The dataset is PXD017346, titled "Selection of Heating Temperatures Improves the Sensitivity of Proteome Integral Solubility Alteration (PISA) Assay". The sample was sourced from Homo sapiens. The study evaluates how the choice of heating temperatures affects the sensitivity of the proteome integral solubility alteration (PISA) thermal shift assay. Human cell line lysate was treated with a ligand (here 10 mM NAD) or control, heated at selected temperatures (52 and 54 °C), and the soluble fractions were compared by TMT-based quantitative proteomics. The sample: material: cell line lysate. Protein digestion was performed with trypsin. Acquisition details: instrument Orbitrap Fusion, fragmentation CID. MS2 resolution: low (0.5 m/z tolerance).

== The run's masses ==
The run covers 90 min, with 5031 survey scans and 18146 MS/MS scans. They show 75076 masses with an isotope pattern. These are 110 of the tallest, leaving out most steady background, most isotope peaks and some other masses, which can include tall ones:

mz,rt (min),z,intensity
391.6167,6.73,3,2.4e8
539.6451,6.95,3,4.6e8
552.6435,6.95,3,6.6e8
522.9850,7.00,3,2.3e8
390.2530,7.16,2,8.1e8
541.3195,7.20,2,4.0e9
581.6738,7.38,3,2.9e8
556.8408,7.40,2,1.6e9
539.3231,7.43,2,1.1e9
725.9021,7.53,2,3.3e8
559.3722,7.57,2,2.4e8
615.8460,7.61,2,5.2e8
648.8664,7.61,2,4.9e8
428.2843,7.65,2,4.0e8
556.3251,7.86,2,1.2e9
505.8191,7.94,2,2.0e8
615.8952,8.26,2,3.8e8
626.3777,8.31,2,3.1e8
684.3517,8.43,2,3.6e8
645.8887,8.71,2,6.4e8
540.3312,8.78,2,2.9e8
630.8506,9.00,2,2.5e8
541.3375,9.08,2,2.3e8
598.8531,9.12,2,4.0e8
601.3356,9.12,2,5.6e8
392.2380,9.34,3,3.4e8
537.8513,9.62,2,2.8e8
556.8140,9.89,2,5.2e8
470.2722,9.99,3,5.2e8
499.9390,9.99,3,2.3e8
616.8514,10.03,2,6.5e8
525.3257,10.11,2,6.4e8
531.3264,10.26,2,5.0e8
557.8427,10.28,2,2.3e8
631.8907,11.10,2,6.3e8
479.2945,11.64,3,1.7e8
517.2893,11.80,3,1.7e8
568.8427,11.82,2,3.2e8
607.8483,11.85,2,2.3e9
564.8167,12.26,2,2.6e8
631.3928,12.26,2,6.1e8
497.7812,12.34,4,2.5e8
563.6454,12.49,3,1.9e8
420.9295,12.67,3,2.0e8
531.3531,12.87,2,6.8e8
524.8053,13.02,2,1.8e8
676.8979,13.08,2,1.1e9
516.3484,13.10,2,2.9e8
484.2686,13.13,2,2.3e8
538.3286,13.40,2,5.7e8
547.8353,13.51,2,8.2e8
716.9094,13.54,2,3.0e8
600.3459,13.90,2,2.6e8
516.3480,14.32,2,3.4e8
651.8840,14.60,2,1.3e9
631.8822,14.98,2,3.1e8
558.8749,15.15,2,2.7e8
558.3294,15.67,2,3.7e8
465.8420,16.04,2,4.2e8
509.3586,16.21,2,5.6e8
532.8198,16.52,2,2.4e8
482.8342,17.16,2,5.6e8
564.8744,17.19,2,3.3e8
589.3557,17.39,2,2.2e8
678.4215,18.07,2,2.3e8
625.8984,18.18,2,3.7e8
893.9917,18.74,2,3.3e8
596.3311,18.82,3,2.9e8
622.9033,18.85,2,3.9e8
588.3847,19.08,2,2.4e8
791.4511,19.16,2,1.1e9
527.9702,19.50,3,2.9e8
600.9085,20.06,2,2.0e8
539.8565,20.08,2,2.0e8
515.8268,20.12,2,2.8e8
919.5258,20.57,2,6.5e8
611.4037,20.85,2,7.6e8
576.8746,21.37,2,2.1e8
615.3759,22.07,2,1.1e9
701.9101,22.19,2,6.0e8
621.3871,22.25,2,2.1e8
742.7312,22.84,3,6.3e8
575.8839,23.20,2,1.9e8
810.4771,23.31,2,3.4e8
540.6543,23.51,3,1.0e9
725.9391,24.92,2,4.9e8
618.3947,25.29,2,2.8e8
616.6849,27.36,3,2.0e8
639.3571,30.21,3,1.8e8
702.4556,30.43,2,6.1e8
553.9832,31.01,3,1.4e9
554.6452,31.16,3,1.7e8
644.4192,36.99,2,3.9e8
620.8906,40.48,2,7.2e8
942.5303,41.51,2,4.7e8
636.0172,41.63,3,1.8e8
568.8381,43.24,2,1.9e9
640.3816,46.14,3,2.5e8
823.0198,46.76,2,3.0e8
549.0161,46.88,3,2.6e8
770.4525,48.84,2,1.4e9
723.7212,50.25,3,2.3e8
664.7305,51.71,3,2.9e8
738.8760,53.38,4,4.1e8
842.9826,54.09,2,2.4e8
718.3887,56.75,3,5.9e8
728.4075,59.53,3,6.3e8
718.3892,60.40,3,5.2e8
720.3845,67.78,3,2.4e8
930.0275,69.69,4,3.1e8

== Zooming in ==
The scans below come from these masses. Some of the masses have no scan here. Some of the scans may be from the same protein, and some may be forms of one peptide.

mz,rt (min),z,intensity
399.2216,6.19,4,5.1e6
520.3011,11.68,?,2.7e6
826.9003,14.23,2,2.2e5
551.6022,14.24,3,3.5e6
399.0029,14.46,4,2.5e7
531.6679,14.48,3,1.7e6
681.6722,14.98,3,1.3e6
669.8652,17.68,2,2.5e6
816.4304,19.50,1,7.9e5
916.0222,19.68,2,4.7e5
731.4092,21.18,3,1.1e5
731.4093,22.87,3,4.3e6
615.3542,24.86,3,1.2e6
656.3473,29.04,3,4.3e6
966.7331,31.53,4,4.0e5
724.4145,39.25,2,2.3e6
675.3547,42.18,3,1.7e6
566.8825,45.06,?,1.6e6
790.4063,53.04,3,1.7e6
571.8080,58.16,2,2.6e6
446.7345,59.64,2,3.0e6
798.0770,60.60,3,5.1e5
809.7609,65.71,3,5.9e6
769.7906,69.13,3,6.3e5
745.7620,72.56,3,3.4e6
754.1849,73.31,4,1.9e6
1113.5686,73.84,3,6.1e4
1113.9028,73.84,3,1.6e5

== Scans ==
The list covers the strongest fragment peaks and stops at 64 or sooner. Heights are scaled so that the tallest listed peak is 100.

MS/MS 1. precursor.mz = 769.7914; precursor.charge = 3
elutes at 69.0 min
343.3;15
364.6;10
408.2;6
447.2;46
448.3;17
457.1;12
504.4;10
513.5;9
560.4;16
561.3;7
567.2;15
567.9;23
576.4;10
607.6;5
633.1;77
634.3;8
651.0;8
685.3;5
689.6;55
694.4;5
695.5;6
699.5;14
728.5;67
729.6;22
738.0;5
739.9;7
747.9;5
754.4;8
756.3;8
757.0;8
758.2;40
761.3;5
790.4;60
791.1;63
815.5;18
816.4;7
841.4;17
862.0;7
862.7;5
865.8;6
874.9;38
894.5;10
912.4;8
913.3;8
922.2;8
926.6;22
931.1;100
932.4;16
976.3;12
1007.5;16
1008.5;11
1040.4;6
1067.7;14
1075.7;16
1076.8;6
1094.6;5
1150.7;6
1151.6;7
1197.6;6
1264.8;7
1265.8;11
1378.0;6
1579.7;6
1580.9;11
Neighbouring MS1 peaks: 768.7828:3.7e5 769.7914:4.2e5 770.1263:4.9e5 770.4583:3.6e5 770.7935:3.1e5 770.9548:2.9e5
Labelled peaks:
343.3,b_1
364.6,y_5^2
408.2,y_6^2
447.2,y_2
448.3,y_2 iso1
504.4,b_7^2
560.4,y_3
561.3,y_3 iso1
576.4,b_9^2
607.6,y_10^2
633.1,b_10^2
651.0,y_11^2
689.6,b_11^2
728.5,y_5
729.6,y_5 iso1
738.0,b_12-H2O^2
790.4,b_13^2
815.5,y_6
816.4,y_6 iso1
874.9,b_15^2
894.5,b_6
912.4,y_7-H2O
922.2,b_16-H2O^2
931.1,b_16^2
1007.5,b_7
1008.5,b_7 iso1
1094.6,b_8
1151.6,b_9
1264.8,b_10
1378.0,b_11
1579.7,b_13
Best match: [TMT6plex]-LPEDPLLSGLLDSPALK[TMT6plex]A
Confidence in the match: very high, 99%
From: Fatty acid synthase (FASN, P49327)

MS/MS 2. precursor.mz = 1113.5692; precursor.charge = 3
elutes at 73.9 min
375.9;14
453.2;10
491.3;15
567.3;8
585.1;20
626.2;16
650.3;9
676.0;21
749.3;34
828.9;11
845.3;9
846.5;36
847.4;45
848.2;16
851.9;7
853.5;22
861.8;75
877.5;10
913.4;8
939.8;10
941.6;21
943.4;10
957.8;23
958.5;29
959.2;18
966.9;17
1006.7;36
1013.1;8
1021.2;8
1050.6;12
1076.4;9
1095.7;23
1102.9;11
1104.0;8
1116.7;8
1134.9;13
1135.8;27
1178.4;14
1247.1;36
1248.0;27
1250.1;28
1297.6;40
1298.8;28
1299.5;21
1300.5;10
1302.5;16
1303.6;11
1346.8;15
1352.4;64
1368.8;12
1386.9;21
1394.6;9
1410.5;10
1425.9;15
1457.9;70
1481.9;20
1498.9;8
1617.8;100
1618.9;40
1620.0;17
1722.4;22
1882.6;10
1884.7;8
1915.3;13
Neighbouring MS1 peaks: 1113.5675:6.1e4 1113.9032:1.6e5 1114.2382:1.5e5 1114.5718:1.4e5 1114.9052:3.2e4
Labelled peaks:
749.3,y_4 or y_10^2
846.5,y_5
861.8,y_12^2
941.6,y_13^2
957.8,b_15^2
1006.7,y_6
1095.7,b_8-H2O
1102.9,b_17^2
1116.7,y_7-H2O
1134.9,y_7
1247.1,b_19^2
1297.6,y_8
1299.5,b_9
1300.5,b_9 iso1
1352.4,b_21^2
1368.8,b_10-H2O
1425.9,y_9 or b_22^2
1457.9,b_11
1617.8,b_12
1618.9,b_12 iso1
Best match: [TMT6plex]-AGPLPDWFWSAC[Carbamidomethyl]PQAQYQC[Carbamidomethyl]PLFLK[TMT6plex]
Confidence in the match: very high, 99%
From: Mediator of RNA polymerase II transcription subunit 13 (MED13, Q9UHV7)

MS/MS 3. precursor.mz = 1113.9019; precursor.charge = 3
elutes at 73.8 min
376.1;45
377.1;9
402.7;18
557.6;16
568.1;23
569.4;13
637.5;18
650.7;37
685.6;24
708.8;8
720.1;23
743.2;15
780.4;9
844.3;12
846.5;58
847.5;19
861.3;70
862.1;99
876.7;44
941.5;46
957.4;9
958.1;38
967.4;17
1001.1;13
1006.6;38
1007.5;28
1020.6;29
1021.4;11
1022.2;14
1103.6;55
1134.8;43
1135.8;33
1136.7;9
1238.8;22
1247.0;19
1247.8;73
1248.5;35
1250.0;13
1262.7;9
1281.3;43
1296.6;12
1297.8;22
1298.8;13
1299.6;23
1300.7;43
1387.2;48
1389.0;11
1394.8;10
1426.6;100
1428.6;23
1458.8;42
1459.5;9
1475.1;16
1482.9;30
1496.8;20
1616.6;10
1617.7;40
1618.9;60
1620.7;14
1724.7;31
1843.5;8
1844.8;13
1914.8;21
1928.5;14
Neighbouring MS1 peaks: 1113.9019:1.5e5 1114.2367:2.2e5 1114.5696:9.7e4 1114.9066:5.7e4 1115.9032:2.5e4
Labelled peaks: none made
Best match: unknown

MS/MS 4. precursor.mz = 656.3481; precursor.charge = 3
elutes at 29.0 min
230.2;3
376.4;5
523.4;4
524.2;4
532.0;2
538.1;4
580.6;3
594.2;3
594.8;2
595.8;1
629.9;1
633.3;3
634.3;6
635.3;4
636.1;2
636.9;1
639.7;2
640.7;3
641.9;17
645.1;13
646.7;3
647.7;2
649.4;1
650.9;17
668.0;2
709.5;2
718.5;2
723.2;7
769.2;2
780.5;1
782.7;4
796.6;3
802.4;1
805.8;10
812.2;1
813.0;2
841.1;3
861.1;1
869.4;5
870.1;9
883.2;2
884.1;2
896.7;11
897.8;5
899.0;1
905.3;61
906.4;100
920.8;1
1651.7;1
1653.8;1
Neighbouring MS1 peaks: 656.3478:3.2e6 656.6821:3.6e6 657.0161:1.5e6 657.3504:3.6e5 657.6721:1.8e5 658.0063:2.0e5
Labelled peaks:
376.4,y_1
523.4,y_2
633.3,b_5
634.3,y_3-NH3
668.0,y_9^2
723.2,b_12^2
796.6,b_13^2
841.1,y_13^2
905.3,b_8
Best match: [TMT6plex]-GGSTTGSQFLEQFK[TMT6plex], carrying a sodium ion in place of a proton (+21.982 Da) at an undetermined site
Confidence in the match: high, 90%
From: Ubiquitin-associated protein 2-like (UBAP2L, Q14157)

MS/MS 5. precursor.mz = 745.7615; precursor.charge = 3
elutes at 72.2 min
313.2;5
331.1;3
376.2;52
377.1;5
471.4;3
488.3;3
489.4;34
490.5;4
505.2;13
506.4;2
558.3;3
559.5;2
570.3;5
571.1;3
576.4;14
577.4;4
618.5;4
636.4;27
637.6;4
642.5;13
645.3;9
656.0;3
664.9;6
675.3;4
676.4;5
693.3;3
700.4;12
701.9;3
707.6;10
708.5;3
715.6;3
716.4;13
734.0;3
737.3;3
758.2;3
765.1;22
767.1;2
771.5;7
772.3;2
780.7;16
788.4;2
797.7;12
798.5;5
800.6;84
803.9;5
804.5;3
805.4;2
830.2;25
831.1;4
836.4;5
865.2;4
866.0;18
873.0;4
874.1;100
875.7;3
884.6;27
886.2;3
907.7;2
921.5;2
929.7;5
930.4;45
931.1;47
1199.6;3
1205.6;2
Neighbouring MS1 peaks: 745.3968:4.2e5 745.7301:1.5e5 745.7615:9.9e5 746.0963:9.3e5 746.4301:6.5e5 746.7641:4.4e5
Labelled peaks:
331.1,b_1
376.2,y_1
377.1,y_1 iso1
489.4,y_2
490.5,y_2 iso1
636.4,y_3
637.6,y_3 iso1
664.9,b_10^2
676.4,y_10^2
700.4,b_11^2
707.6,y_4
708.5,y_4 iso1
765.1,b_12^2
771.5,b_5
772.3,b_5 iso1
780.7,y_12-H2O^2
800.6,b_13^2
836.4,y_5
874.1,b_14^2
884.6,b_6
907.7,y_6
930.4,b_15^2
1199.6,b_9
Best match: [TMT6plex]-TPETLLPFAEAEAFLK[TMT6plex]
Confidence in the match: very high, 99%
From: MAP7 domain-containing protein 1 (MAP7D1, Q3KQU3)

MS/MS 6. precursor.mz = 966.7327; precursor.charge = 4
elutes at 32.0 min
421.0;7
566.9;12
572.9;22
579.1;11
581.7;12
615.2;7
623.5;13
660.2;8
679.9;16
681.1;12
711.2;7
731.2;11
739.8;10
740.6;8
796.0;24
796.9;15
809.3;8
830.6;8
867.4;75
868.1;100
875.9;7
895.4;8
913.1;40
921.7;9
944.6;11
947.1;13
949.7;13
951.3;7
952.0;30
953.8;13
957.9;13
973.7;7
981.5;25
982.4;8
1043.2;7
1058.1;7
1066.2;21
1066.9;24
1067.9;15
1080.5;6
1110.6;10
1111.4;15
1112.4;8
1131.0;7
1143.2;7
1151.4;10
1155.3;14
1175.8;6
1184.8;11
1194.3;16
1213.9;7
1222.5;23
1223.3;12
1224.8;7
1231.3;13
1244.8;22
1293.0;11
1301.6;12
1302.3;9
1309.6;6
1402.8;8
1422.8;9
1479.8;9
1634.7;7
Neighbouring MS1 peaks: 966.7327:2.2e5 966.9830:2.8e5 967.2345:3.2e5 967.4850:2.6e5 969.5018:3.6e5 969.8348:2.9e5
Labelled peaks:
660.2,b_6
711.2,y_11^2
739.8,y_12^2
867.4,b_15^2
981.5,y_7
982.4,y_7 iso1
1066.2,y_18^2
1110.6,y_8
1143.2,b_20^2
1184.8,b_21-H2O^2
1222.5,b_22^2
1244.8,y_19^2
1301.6,y_20^2
Best match: [TMT6plex]-GSGTGAAGASDTTIK[TMT6plex]PNPENTGPTLEWDNYDLR
Confidence in the match: high, 90%
From: E3 SUMO-protein ligase RanBP2 (RANBP2, P49792) (or a close relative)

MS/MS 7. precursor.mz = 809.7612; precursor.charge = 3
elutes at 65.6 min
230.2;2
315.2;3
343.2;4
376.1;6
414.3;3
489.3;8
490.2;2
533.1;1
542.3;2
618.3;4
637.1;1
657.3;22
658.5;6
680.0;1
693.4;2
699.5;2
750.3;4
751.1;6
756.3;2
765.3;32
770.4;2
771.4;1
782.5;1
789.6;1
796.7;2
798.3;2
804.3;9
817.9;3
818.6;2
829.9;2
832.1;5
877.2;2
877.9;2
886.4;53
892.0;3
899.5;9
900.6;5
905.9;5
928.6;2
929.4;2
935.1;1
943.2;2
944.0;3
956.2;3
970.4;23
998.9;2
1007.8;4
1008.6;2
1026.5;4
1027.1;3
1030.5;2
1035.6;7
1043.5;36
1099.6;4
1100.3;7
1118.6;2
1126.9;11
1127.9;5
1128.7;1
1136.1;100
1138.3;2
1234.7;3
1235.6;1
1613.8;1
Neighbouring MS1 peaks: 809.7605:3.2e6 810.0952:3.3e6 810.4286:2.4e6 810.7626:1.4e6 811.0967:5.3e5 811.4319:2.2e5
Labelled peaks: none made
Best match: unassigned

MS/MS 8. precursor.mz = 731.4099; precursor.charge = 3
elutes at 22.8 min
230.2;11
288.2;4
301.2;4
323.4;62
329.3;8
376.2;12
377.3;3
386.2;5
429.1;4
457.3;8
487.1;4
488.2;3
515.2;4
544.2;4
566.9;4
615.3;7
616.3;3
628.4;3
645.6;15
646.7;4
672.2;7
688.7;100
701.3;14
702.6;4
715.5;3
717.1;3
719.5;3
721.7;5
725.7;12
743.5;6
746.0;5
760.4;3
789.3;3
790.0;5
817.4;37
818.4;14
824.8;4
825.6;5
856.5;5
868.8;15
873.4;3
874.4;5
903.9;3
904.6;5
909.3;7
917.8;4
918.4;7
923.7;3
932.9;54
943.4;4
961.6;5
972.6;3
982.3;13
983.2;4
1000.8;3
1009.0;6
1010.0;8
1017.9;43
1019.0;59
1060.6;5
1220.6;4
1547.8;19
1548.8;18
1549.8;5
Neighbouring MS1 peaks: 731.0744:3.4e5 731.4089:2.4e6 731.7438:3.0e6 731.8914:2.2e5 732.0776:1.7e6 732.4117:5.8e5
Labelled peaks:
301.2,a_1
323.4,y_3^2
329.3,b_1
376.2,y_1
377.3,y_1 iso1
386.2,b_2
457.3,b_3
566.9,y_7^2
615.3,b_5
616.3,b_5 iso1
645.6,y_3
646.7,y_3 iso1
688.7,y_10^2
717.1,b_13^2
725.7,precursor-H2O^3
743.5,y_4-NH3
746.0,y_11^2
760.4,y_4
817.4,b_7
818.4,b_7 iso1
868.8,y_14^2
874.4,b_8
903.9,y_15^2
932.9,y_16^2
961.6,b_9
972.6,y_6
1060.6,b_10
1220.6,b_11
1547.8,b_14
1548.8,b_14 iso1
Best match: [TMT6plex]-VGASASDGSVC[Carbamidomethyl]VLDLRK[TMT6plex]
Confidence in the match: very high, 99%
From: F-box-like/WD repeat-containing protein TBL1XR1 (TBL1XR1, Q9BZK7) (or a close relative)

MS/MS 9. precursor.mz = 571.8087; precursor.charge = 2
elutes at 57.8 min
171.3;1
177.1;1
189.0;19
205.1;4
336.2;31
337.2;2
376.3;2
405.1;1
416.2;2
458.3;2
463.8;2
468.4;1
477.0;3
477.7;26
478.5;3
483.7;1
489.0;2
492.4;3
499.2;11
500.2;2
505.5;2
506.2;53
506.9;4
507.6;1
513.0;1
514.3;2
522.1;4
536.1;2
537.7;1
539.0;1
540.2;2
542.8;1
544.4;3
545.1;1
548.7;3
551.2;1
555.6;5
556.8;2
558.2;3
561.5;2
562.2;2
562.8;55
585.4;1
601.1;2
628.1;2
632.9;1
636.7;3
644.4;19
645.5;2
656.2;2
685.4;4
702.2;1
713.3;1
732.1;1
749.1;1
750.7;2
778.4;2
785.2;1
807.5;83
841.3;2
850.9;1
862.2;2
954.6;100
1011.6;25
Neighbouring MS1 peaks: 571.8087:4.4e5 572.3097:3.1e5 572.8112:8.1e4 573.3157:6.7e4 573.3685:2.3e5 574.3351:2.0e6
Labelled peaks:
189.0,y_2
336.2,y_3
499.2,y_4
500.2,y_4 iso1
562.8,precursor-H2O^2
644.4,b_3
645.5,b_3 iso1
685.4,y_5
807.5,b_4
954.6,b_5
1011.6,b_6
Best match: [TMT6plex]-EVWYFGL
Confidence in the match: very high, 98%
From: Ezrin (EZR, P15311)

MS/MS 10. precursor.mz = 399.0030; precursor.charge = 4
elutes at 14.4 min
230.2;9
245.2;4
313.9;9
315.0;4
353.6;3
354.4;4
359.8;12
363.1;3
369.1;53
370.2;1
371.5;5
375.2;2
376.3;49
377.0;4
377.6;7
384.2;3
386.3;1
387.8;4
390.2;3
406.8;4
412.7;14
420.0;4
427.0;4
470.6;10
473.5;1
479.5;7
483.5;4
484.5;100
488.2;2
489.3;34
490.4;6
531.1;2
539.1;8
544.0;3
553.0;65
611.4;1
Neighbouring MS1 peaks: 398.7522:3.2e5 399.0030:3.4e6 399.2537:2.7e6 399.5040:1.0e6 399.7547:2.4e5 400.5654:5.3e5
Labelled peaks:
313.9,y_3^2
369.1,b_7^3
371.5,b_4^2
376.3,y_1
386.3,b_1
420.0,b_5^2
427.0,y_5^2
483.5,y_6^2
484.5,b_6^2
489.3,y_2
490.4,y_2 iso1
539.1,y_7-H2O^2
553.0,b_7^2
Best match: [TMT6plex]-RLELPEHLK[TMT6plex]
Confidence in the match: very high, 99%
From: Riboflavin kinase (RFK, Q969G6)

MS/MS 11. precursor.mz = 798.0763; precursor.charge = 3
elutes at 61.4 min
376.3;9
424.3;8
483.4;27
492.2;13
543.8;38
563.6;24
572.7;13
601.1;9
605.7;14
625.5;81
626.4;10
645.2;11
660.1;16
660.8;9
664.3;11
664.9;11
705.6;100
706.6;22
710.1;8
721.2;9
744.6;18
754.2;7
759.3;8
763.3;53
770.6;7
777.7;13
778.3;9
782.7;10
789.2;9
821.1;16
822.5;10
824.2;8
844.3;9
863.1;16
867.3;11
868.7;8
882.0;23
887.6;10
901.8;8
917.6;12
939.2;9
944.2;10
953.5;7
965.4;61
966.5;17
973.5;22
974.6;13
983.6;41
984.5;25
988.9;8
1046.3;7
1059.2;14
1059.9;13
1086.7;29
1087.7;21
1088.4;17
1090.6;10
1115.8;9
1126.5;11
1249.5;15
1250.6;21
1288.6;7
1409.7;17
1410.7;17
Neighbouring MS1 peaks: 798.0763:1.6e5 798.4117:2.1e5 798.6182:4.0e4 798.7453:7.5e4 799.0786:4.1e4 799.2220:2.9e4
Labelled peaks:
543.8,b_8^2
625.5,b_9^2
705.6,b_10^2
754.2,b_11^2
789.2,y_8
844.3,b_6
867.3,b_13^2
868.7,y_9-H2O
917.6,b_14^2
944.2,b_15-H2O^2
973.5,b_7
974.6,b_7 iso1
983.6,y_10
984.5,y_10 iso1
1059.2,b_17^2
1086.7,b_8
1087.7,b_8 iso1
1115.8,b_18^2
1249.5,b_9
1288.6,y_12-H2O
1409.7,b_10
1410.7,b_10 iso1
Best match: [TMT6plex]-EGILSDEIYC[Carbamidomethyl]PPETAVLLGS
Confidence in the match: high, 90%
From: Ezrin (EZR, P15311)

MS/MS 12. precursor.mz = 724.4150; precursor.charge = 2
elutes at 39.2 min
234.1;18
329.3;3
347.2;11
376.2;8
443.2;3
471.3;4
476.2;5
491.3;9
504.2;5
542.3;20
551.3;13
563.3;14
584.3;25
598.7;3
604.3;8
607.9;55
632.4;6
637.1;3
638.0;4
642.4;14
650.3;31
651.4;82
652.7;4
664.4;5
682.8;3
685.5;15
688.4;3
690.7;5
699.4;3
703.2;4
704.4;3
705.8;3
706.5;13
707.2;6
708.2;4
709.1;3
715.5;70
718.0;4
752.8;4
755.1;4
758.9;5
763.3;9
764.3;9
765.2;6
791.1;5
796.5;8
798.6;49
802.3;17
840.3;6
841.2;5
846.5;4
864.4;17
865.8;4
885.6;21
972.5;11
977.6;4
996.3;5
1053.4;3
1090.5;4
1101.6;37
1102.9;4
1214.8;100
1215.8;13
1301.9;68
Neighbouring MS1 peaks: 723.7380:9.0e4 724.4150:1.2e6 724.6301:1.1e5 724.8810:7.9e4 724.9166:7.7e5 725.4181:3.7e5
Labelled peaks:
234.1,y_2
347.2,y_3
471.3,b_2
476.2,y_4
563.3,y_5
584.3,b_3
632.4,y_6-H2O
650.3,y_6
685.5,b_4
715.5,precursor-H2O^2
763.3,y_7
798.6,b_5
846.5,y_8-H2O
864.4,y_8
885.6,b_6
972.5,b_7
977.6,y_9
1090.5,y_10
1101.6,b_8
1214.8,b_9
1215.8,b_9 iso1
1301.9,b_10
Best match: [TMT6plex]-QLLTLSSELSQ
Confidence in the match: very high, 99%
From: Ezrin (EZR, P15311)

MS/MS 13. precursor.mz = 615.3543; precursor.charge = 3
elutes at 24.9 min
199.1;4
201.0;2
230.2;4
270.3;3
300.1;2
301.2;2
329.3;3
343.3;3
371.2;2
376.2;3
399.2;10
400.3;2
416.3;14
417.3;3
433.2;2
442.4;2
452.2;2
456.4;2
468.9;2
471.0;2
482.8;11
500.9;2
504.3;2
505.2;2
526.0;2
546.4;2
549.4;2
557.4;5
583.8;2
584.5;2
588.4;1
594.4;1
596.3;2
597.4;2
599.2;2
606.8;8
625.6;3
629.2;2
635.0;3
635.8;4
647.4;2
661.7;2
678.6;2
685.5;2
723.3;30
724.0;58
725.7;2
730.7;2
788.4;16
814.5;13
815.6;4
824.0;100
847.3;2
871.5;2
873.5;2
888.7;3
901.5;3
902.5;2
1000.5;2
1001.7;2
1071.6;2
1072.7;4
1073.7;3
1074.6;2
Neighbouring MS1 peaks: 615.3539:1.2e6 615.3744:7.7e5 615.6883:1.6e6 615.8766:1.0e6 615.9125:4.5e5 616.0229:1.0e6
Labelled peaks:
199.1,b_2
371.2,a_4
376.2,y_1
399.2,b_4
400.3,b_4 iso1
482.8,y_10^3
723.3,y_10^2
788.4,y_11^2
814.5,y_12-H2O^2
824.0,y_12^2
Best match: VVAEPVELAQEFRK[TMT6plex]
Confidence in the match: very high, 99%
From: NADH dehydrogenase [ubiquinone] iron-sulfur protein 3, mitochondrial (NDUFS3, O75489)

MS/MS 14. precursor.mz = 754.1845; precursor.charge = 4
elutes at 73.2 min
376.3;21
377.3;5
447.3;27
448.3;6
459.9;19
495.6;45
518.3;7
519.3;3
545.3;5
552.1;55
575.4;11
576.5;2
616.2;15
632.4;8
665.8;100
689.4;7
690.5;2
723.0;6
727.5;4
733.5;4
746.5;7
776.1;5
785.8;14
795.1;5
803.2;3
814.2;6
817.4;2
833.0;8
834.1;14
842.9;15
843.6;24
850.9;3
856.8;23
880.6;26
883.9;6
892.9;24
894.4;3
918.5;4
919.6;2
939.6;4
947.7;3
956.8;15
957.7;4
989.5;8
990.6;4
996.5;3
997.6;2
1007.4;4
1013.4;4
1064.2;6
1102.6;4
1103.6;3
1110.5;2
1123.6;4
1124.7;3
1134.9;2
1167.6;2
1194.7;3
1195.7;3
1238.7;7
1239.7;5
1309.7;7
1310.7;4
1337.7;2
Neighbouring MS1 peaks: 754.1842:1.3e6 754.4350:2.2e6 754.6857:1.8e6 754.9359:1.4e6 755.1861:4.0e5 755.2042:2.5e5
Labelled peaks:
376.3,y_1
377.3,y_1 iso1
447.3,y_2
448.3,y_2 iso1
459.9,b_6^2
495.6,b_7^2
518.3,y_3
519.3,y_3 iso1
545.3,b_3
552.1,b_8^2
575.4,y_4
576.5,y_4 iso1
632.4,y_5
665.8,b_10^2
689.4,y_6
690.5,y_6 iso1
746.5,y_7
785.8,y_16^2
817.4,y_8
834.1,y_17-H2O^2
842.9,y_17^2
892.9,y_18^2
918.5,b_6
919.6,b_6 iso1
956.8,y_19^2
989.5,b_7
990.6,b_7 iso1
1102.6,b_8
1103.6,b_8 iso1
Best match: [TMT6plex]-APFPLYALQVDPSTGLLIAAGGGGAAK[TMT6plex]
Confidence in the match: very high, 99%
From: Guanine nucleotide-exchange factor SEC12 (PREB, Q9HCU5)

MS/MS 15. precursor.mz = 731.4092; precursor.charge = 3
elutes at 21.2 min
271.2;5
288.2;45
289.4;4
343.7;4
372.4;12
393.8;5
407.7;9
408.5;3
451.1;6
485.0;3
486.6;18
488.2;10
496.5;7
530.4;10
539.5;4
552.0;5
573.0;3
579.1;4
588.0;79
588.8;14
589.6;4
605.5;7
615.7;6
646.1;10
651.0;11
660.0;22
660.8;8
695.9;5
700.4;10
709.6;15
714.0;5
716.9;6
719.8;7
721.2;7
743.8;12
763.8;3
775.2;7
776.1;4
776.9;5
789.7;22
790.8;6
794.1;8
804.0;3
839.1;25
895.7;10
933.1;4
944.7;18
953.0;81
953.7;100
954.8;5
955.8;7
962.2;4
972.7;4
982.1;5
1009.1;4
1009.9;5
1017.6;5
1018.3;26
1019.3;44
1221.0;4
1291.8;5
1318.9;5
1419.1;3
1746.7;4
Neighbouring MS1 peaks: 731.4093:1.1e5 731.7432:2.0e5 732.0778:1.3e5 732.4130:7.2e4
Labelled peaks:
271.2,y_2-NH3
288.2,y_2
343.7,b_2^2
372.4,b_3^2
407.7,b_4^2
486.6,b_6^2
530.4,b_7^2
588.0,b_8^2
646.1,y_12^2
651.0,b_10-H2O^2
660.0,b_10^2
700.4,b_11-H2O^2
709.6,b_11^2
743.8,b_3
789.7,b_12^2
839.1,b_13^2
895.7,b_14^2
953.0,b_15^2
972.7,b_6
1018.3,y_9
1291.8,y_12
1318.9,b_10
Best match: [TMT6plex]-K[TMT6plex]VGASASDGSVC[Carbamidomethyl]VLDLR
Confidence in the match: very high, 99%
From: F-box-like/WD repeat-containing protein TBL1XR1 (TBL1XR1, Q9BZK7) (or a close relative)

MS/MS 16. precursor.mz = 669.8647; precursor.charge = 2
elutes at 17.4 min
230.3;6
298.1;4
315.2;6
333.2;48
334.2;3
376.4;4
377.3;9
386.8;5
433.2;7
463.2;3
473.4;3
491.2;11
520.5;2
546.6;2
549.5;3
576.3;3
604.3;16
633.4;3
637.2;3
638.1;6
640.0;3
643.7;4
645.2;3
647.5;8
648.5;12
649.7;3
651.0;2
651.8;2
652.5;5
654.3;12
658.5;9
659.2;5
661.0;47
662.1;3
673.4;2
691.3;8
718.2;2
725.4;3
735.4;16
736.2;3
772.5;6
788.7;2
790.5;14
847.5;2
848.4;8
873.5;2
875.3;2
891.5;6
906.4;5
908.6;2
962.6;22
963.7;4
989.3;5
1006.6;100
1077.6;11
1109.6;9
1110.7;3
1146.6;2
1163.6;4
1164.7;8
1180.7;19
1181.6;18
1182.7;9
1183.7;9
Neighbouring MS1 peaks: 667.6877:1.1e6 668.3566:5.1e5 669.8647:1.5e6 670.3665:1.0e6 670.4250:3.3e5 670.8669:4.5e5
Labelled peaks:
315.2,y_3-H2O
333.2,y_3
377.3,b_1
473.4,b_2-H2O
491.2,b_2
576.3,a_3
604.3,b_3
648.5,y_6
649.7,y_6 iso1
661.0,precursor-H2O^2
673.4,b_4-H2O
691.3,b_4
735.4,y_7
772.5,b_5-H2O
790.5,b_5
848.4,y_8
873.5,b_6-H2O
891.5,b_6
962.6,y_9
963.7,y_9 iso1
1006.6,b_7
1077.6,b_8
1146.6,b_9-H2O
1164.7,b_9
Best match: [TMT6plex]-FNLSVTDASR
Confidence in the match: very high, 99%
From: Nuclear prelamin A recognition factor (NARF, Q9UHQ1)

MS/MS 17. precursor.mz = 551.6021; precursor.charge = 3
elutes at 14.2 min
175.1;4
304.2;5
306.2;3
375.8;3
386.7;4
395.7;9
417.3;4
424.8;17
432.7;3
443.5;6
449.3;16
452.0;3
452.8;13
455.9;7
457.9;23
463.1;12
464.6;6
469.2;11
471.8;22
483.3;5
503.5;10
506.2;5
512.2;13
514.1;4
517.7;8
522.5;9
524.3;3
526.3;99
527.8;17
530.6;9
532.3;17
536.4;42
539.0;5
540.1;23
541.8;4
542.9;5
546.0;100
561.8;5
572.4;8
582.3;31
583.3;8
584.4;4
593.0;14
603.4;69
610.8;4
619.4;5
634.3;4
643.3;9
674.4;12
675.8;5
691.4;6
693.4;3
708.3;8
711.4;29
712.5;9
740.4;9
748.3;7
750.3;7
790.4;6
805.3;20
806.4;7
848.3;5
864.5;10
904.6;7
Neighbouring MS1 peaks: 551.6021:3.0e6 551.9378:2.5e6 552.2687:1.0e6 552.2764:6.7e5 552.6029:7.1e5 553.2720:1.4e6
Labelled peaks:
175.1,y_1
306.2,y_2
424.8,y_6^2
469.2,y_3
471.8,b_6^2
503.5,b_2
536.4,b_7^2
546.0,precursor-H2O^3
582.3,y_4
583.3,y_4 iso1
593.0,b_8^2
634.3,b_3
674.4,b_9^2
691.4,b_4
711.4,y_5
712.5,y_5 iso1
805.3,b_5
806.4,b_5 iso1
848.3,y_6
Best match: [TMT6plex]-LC[Carbamidomethyl]MGNHELYMR
Confidence in the match: very high, 99%
From: Ezrin (EZR, P15311) (or a close relative)

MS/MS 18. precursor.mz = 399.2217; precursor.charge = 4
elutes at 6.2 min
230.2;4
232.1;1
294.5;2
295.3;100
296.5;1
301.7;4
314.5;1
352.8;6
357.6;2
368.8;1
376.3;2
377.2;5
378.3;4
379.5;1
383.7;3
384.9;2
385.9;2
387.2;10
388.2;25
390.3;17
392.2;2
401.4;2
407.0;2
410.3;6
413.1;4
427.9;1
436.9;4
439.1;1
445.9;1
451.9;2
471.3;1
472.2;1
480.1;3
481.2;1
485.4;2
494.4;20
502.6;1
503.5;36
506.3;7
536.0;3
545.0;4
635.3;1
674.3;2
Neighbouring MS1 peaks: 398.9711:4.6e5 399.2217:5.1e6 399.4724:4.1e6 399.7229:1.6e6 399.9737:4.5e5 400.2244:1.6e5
Labelled peaks:
295.3,y_3^2
352.8,y_4^2
377.2,b_1
388.2,y_5^2
410.3,b_5^2
494.4,b_7-H2O^2
503.5,b_7^2
506.3,b_2
545.0,y_8^2
Best match: [TMT6plex]-FEETT[Dehydrated]ADGRK[TMT6plex]
Confidence in the match: low, 55%
Competing matches: [TMT6plex]-FEET[Dehydrated]TADGRK[TMT6plex] (very low, 30%)
The doubt is over which residue is modified.
From: Fatty acid-binding protein 5 (FABP5, Q01469)

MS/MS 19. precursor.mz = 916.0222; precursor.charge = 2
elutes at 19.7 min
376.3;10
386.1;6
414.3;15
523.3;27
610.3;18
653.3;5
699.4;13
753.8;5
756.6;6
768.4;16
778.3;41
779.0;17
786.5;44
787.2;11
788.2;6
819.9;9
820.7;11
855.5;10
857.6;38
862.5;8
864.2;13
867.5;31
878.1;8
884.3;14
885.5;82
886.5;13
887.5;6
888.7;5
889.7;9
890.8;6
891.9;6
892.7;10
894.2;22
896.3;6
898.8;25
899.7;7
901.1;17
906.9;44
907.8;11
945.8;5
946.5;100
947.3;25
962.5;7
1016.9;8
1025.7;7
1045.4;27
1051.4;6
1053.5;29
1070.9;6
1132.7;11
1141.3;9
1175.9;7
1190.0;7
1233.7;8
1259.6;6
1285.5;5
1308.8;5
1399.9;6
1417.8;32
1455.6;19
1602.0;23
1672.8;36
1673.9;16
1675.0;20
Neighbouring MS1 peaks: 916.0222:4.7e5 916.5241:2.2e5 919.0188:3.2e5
Labelled peaks:
376.3,y_1
386.1,a_2
414.3,b_2
523.3,y_2
610.3,y_3
699.4,b_5
768.4,b_6-H2O
778.3,y_5
786.5,b_6
867.5,b_7-H2O
885.5,b_7
886.5,b_7 iso1
906.9,precursor-H2O^2
946.5,y_7
1025.7,a_9
1053.5,b_9
1132.7,y_9
1233.7,y_10
1308.8,b_12
1399.9,y_12-H2O
1417.8,y_12
Best match: [TMT6plex]-PSPSTSVPAPASFK[TMT6plex]
Confidence in the match: very high, 99%
From: E3 SUMO-protein ligase RanBP2 (RANBP2, P49792)

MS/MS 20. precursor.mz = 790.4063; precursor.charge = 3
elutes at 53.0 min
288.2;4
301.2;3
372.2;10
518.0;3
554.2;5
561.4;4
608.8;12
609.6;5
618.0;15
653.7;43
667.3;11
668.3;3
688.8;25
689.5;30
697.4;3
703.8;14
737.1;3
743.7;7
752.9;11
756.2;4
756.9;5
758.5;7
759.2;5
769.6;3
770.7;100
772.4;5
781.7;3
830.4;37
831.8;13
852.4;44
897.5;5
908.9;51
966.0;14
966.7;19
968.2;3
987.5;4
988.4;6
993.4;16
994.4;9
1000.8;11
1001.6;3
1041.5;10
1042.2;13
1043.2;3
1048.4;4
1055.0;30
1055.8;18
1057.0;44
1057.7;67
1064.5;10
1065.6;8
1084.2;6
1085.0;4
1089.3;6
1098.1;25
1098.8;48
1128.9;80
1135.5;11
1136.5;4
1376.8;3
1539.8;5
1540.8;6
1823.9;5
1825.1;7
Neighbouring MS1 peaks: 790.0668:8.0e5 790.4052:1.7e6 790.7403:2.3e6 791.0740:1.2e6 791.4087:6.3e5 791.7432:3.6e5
Labelled peaks:
288.2,y_2
301.2,b_1
372.2,b_2
518.0,b_8^2
554.2,y_4
561.4,b_9^2
608.8,b_10-H2O^2
618.0,b_10^2
653.7,b_11^2
667.3,y_5
688.8,b_12^2
697.4,b_5
737.1,y_12^2
770.7,b_13^2
830.4,y_6
852.4,b_14^2
897.5,b_7
908.9,b_15^2
966.0,b_16^2
993.4,y_7
994.4,y_7 iso1
1041.5,b_17^2
1064.5,y_8
1065.6,y_8 iso1
1089.3,b_18-H2O^2
1098.1,b_18^2
1135.5,y_9
1136.5,y_9 iso1
1376.8,b_12
1539.8,b_13
1540.8,b_13 iso1
Best match: [TMT6plex]-AAPLDSIHSLAAYYIDC[Trioxidation]IR
Confidence in the match: high, 90%
From: Fatty acid synthase (FASN, P49327)

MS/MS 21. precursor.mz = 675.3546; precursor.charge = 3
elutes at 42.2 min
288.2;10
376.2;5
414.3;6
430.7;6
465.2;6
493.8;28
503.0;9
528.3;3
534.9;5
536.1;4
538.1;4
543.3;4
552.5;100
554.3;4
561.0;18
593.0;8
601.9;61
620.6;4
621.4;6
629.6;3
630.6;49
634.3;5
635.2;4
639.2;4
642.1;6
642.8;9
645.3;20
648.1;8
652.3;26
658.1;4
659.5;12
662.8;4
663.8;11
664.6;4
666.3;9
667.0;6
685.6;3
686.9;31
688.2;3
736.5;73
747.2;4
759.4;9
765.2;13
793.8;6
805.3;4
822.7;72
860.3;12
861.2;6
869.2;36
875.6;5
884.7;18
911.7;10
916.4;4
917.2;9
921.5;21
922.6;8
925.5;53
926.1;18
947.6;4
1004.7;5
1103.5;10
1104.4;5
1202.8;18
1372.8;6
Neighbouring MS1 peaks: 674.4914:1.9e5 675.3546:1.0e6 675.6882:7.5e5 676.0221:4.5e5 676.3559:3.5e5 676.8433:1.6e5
Labelled peaks:
288.2,y_2
414.3,b_2
493.8,b_8-H2O^2
503.0,b_8^2
528.3,b_3
543.3,b_9-H2O^2
552.5,b_9^2
593.0,b_10-H2O^2
601.9,b_10^2
621.4,b_11-H2O^2
630.6,b_11^2
634.3,y_5-H2O
652.3,y_5
686.9,b_12^2
688.2,b_4
736.5,b_13^2
759.4,b_5
765.2,y_6
805.3,y_7-NH3
822.7,y_7
860.3,b_6 or b_15-H2O^2
869.2,b_15^2
916.4,b_16-H2O^2
921.5,y_8
922.6,y_8 iso1
925.5,b_16^2
947.6,b_7
1004.7,b_8
1103.5,b_9
1104.4,b_9 iso1
1202.8,b_10
1372.8,b_12
Best match: [TMT6plex]-AINC[Carbamidomethyl]ATSGVVGLVNC[Trioxidation]LR
Confidence in the match: high, 90%
From: Fatty acid synthase (FASN, P49327)

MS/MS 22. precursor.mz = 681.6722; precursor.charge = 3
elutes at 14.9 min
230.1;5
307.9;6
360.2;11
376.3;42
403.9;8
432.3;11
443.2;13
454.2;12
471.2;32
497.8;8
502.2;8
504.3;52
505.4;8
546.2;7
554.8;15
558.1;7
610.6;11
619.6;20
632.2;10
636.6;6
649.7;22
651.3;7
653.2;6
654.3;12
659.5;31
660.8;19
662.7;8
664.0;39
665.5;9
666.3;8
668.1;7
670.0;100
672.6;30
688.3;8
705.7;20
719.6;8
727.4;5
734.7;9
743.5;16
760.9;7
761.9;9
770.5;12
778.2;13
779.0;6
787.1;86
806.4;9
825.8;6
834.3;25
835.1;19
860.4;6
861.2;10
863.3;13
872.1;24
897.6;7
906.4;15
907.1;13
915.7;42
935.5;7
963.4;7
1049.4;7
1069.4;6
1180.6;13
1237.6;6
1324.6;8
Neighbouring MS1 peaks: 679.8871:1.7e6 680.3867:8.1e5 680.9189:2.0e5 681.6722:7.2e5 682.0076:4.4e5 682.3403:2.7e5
Labelled peaks:
360.2,y_4^2
376.3,y_1
403.9,b_8^2 or y_5^2
432.3,y_6^2
443.2,a_5
454.2,b_5-NH3
471.2,b_5
497.8,y_7^2
504.3,y_2
505.4,y_2 iso1
554.8,y_8^2
558.1,b_6
619.6,y_9^2 or b_12^2
632.2,y_3
660.8,y_10-H2O^2
662.7,b_13^2
670.0,y_10^2
688.3,b_7-NH3
719.6,y_4
743.5,y_11^2
770.5,b_15^2
787.1,y_12^2
806.4,y_5 or b_8
872.1,y_14^2
906.4,y_15-H2O^2
915.7,y_15^2
935.5,b_9
1049.4,b_10
1180.6,b_11
1324.6,b_13
Best match: NVSGISFTENMGSSQQK[TMT6plex]
Confidence in the match: very high, 99%
From: E3 SUMO-protein ligase RanBP2 (RANBP2, P49792)

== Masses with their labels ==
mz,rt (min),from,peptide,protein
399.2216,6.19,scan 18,[TMT6plex]-FEETT[Dehydrated]ADGRK[TMT6plex] (site uncertain),FABP5
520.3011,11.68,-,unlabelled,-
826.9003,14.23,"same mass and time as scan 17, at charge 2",[TMT6plex]-LC[Carbamidomethyl]MGNHELYMR,EZR (or a close relative)
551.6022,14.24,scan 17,[TMT6plex]-LC[Carbamidomethyl]MGNHELYMR,EZR (or a close relative)
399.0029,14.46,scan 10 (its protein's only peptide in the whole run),[TMT6plex]-RLELPEHLK[TMT6plex],RFK (rests on one peptide)
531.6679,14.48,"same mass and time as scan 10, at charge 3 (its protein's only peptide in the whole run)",[TMT6plex]-RLELPEHLK[TMT6plex],RFK (rests on one peptide)
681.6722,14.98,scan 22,NVSGISFTENMGSSQQK[TMT6plex],RANBP2
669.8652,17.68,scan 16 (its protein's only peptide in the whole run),[TMT6plex]-FNLSVTDASR,NARF (rests on one peptide)
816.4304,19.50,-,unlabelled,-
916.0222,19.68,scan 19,[TMT6plex]-PSPSTSVPAPASFK[TMT6plex],RANBP2
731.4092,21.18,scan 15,[TMT6plex]-K[TMT6plex]VGASASDGSVC[Carbamidomethyl]VLDLR,TBL1XR1 (or a close relative)
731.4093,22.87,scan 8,[TMT6plex]-VGASASDGSVC[Carbamidomethyl]VLDLRK[TMT6plex],TBL1XR1 (or a close relative)
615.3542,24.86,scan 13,VVAEPVELAQEFRK[TMT6plex],NDUFS3
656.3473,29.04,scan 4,"[TMT6plex]-GGSTTGSQFLEQFK[TMT6plex] and a sodium ion in place of a proton (+21.982 Da), position not fixed by the fragments",UBAP2L
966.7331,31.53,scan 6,[TMT6plex]-GSGTGAAGASDTTIK[TMT6plex]PNPENTGPTLEWDNYDLR,RANBP2 (or a close relative)
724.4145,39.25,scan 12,[TMT6plex]-QLLTLSSELSQ,EZR
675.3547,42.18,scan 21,[TMT6plex]-AINC[Carbamidomethyl]ATSGVVGLVNC[Trioxidation]LR,FASN
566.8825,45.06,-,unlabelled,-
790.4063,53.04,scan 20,[TMT6plex]-AAPLDSIHSLAAYYIDC[Trioxidation]IR,FASN
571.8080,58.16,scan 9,[TMT6plex]-EVWYFGL,EZR
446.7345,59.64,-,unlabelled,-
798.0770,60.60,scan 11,[TMT6plex]-EGILSDEIYC[Carbamidomethyl]PPETAVLLGS,EZR
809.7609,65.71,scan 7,unlabelled,-
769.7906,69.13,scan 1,[TMT6plex]-LPEDPLLSGLLDSPALK[TMT6plex]A,FASN
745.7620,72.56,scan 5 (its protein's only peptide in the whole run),[TMT6plex]-TPETLLPFAEAEAFLK[TMT6plex],MAP7D1 (rests on one peptide)
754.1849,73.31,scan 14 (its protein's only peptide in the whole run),[TMT6plex]-APFPLYALQVDPSTGLLIAAGGGGAAK[TMT6plex],PREB (rests on one peptide)
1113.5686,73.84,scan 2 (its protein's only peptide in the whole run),[TMT6plex]-AGPLPDWFWSAC[Carbamidomethyl]PQAQYQC[Carbamidomethyl]PLFLK[TMT6plex],MED13 (rests on one peptide)
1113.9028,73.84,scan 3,unlabelled,-

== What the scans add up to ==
- Scans 1, 20 and 21: 3 peptides of Fatty acid synthase (FASN, P49327). These scans cover residues 1209-1226, 1445-1461 and 2276-2294 of its 2511 residues.
- Scans 6, 19 and 22: 3 peptides of E3 SUMO-protein ligase RanBP2 (RANBP2, P49792). These scans cover residues 1105-1121, 1572-1585 and 2198-2230 of its 3224 residues. 1 of the peptides could also come from a close relative.
- Scans 8 and 15: 2 peptides of F-box-like/WD repeat-containing protein TBL1XR1 (TBL1XR1, Q9BZK7). These scans cover residues 497-514 of its 514 residues. Each could also come from a close relative.
- Scans 9, 11, 12 and 17: 4 peptides of Ezrin (EZR, P15311). These scans cover residues 41-47, 108-127, 283-293 and 530-540 of its 586 residues. 1 of the peptides could also come from a close relative.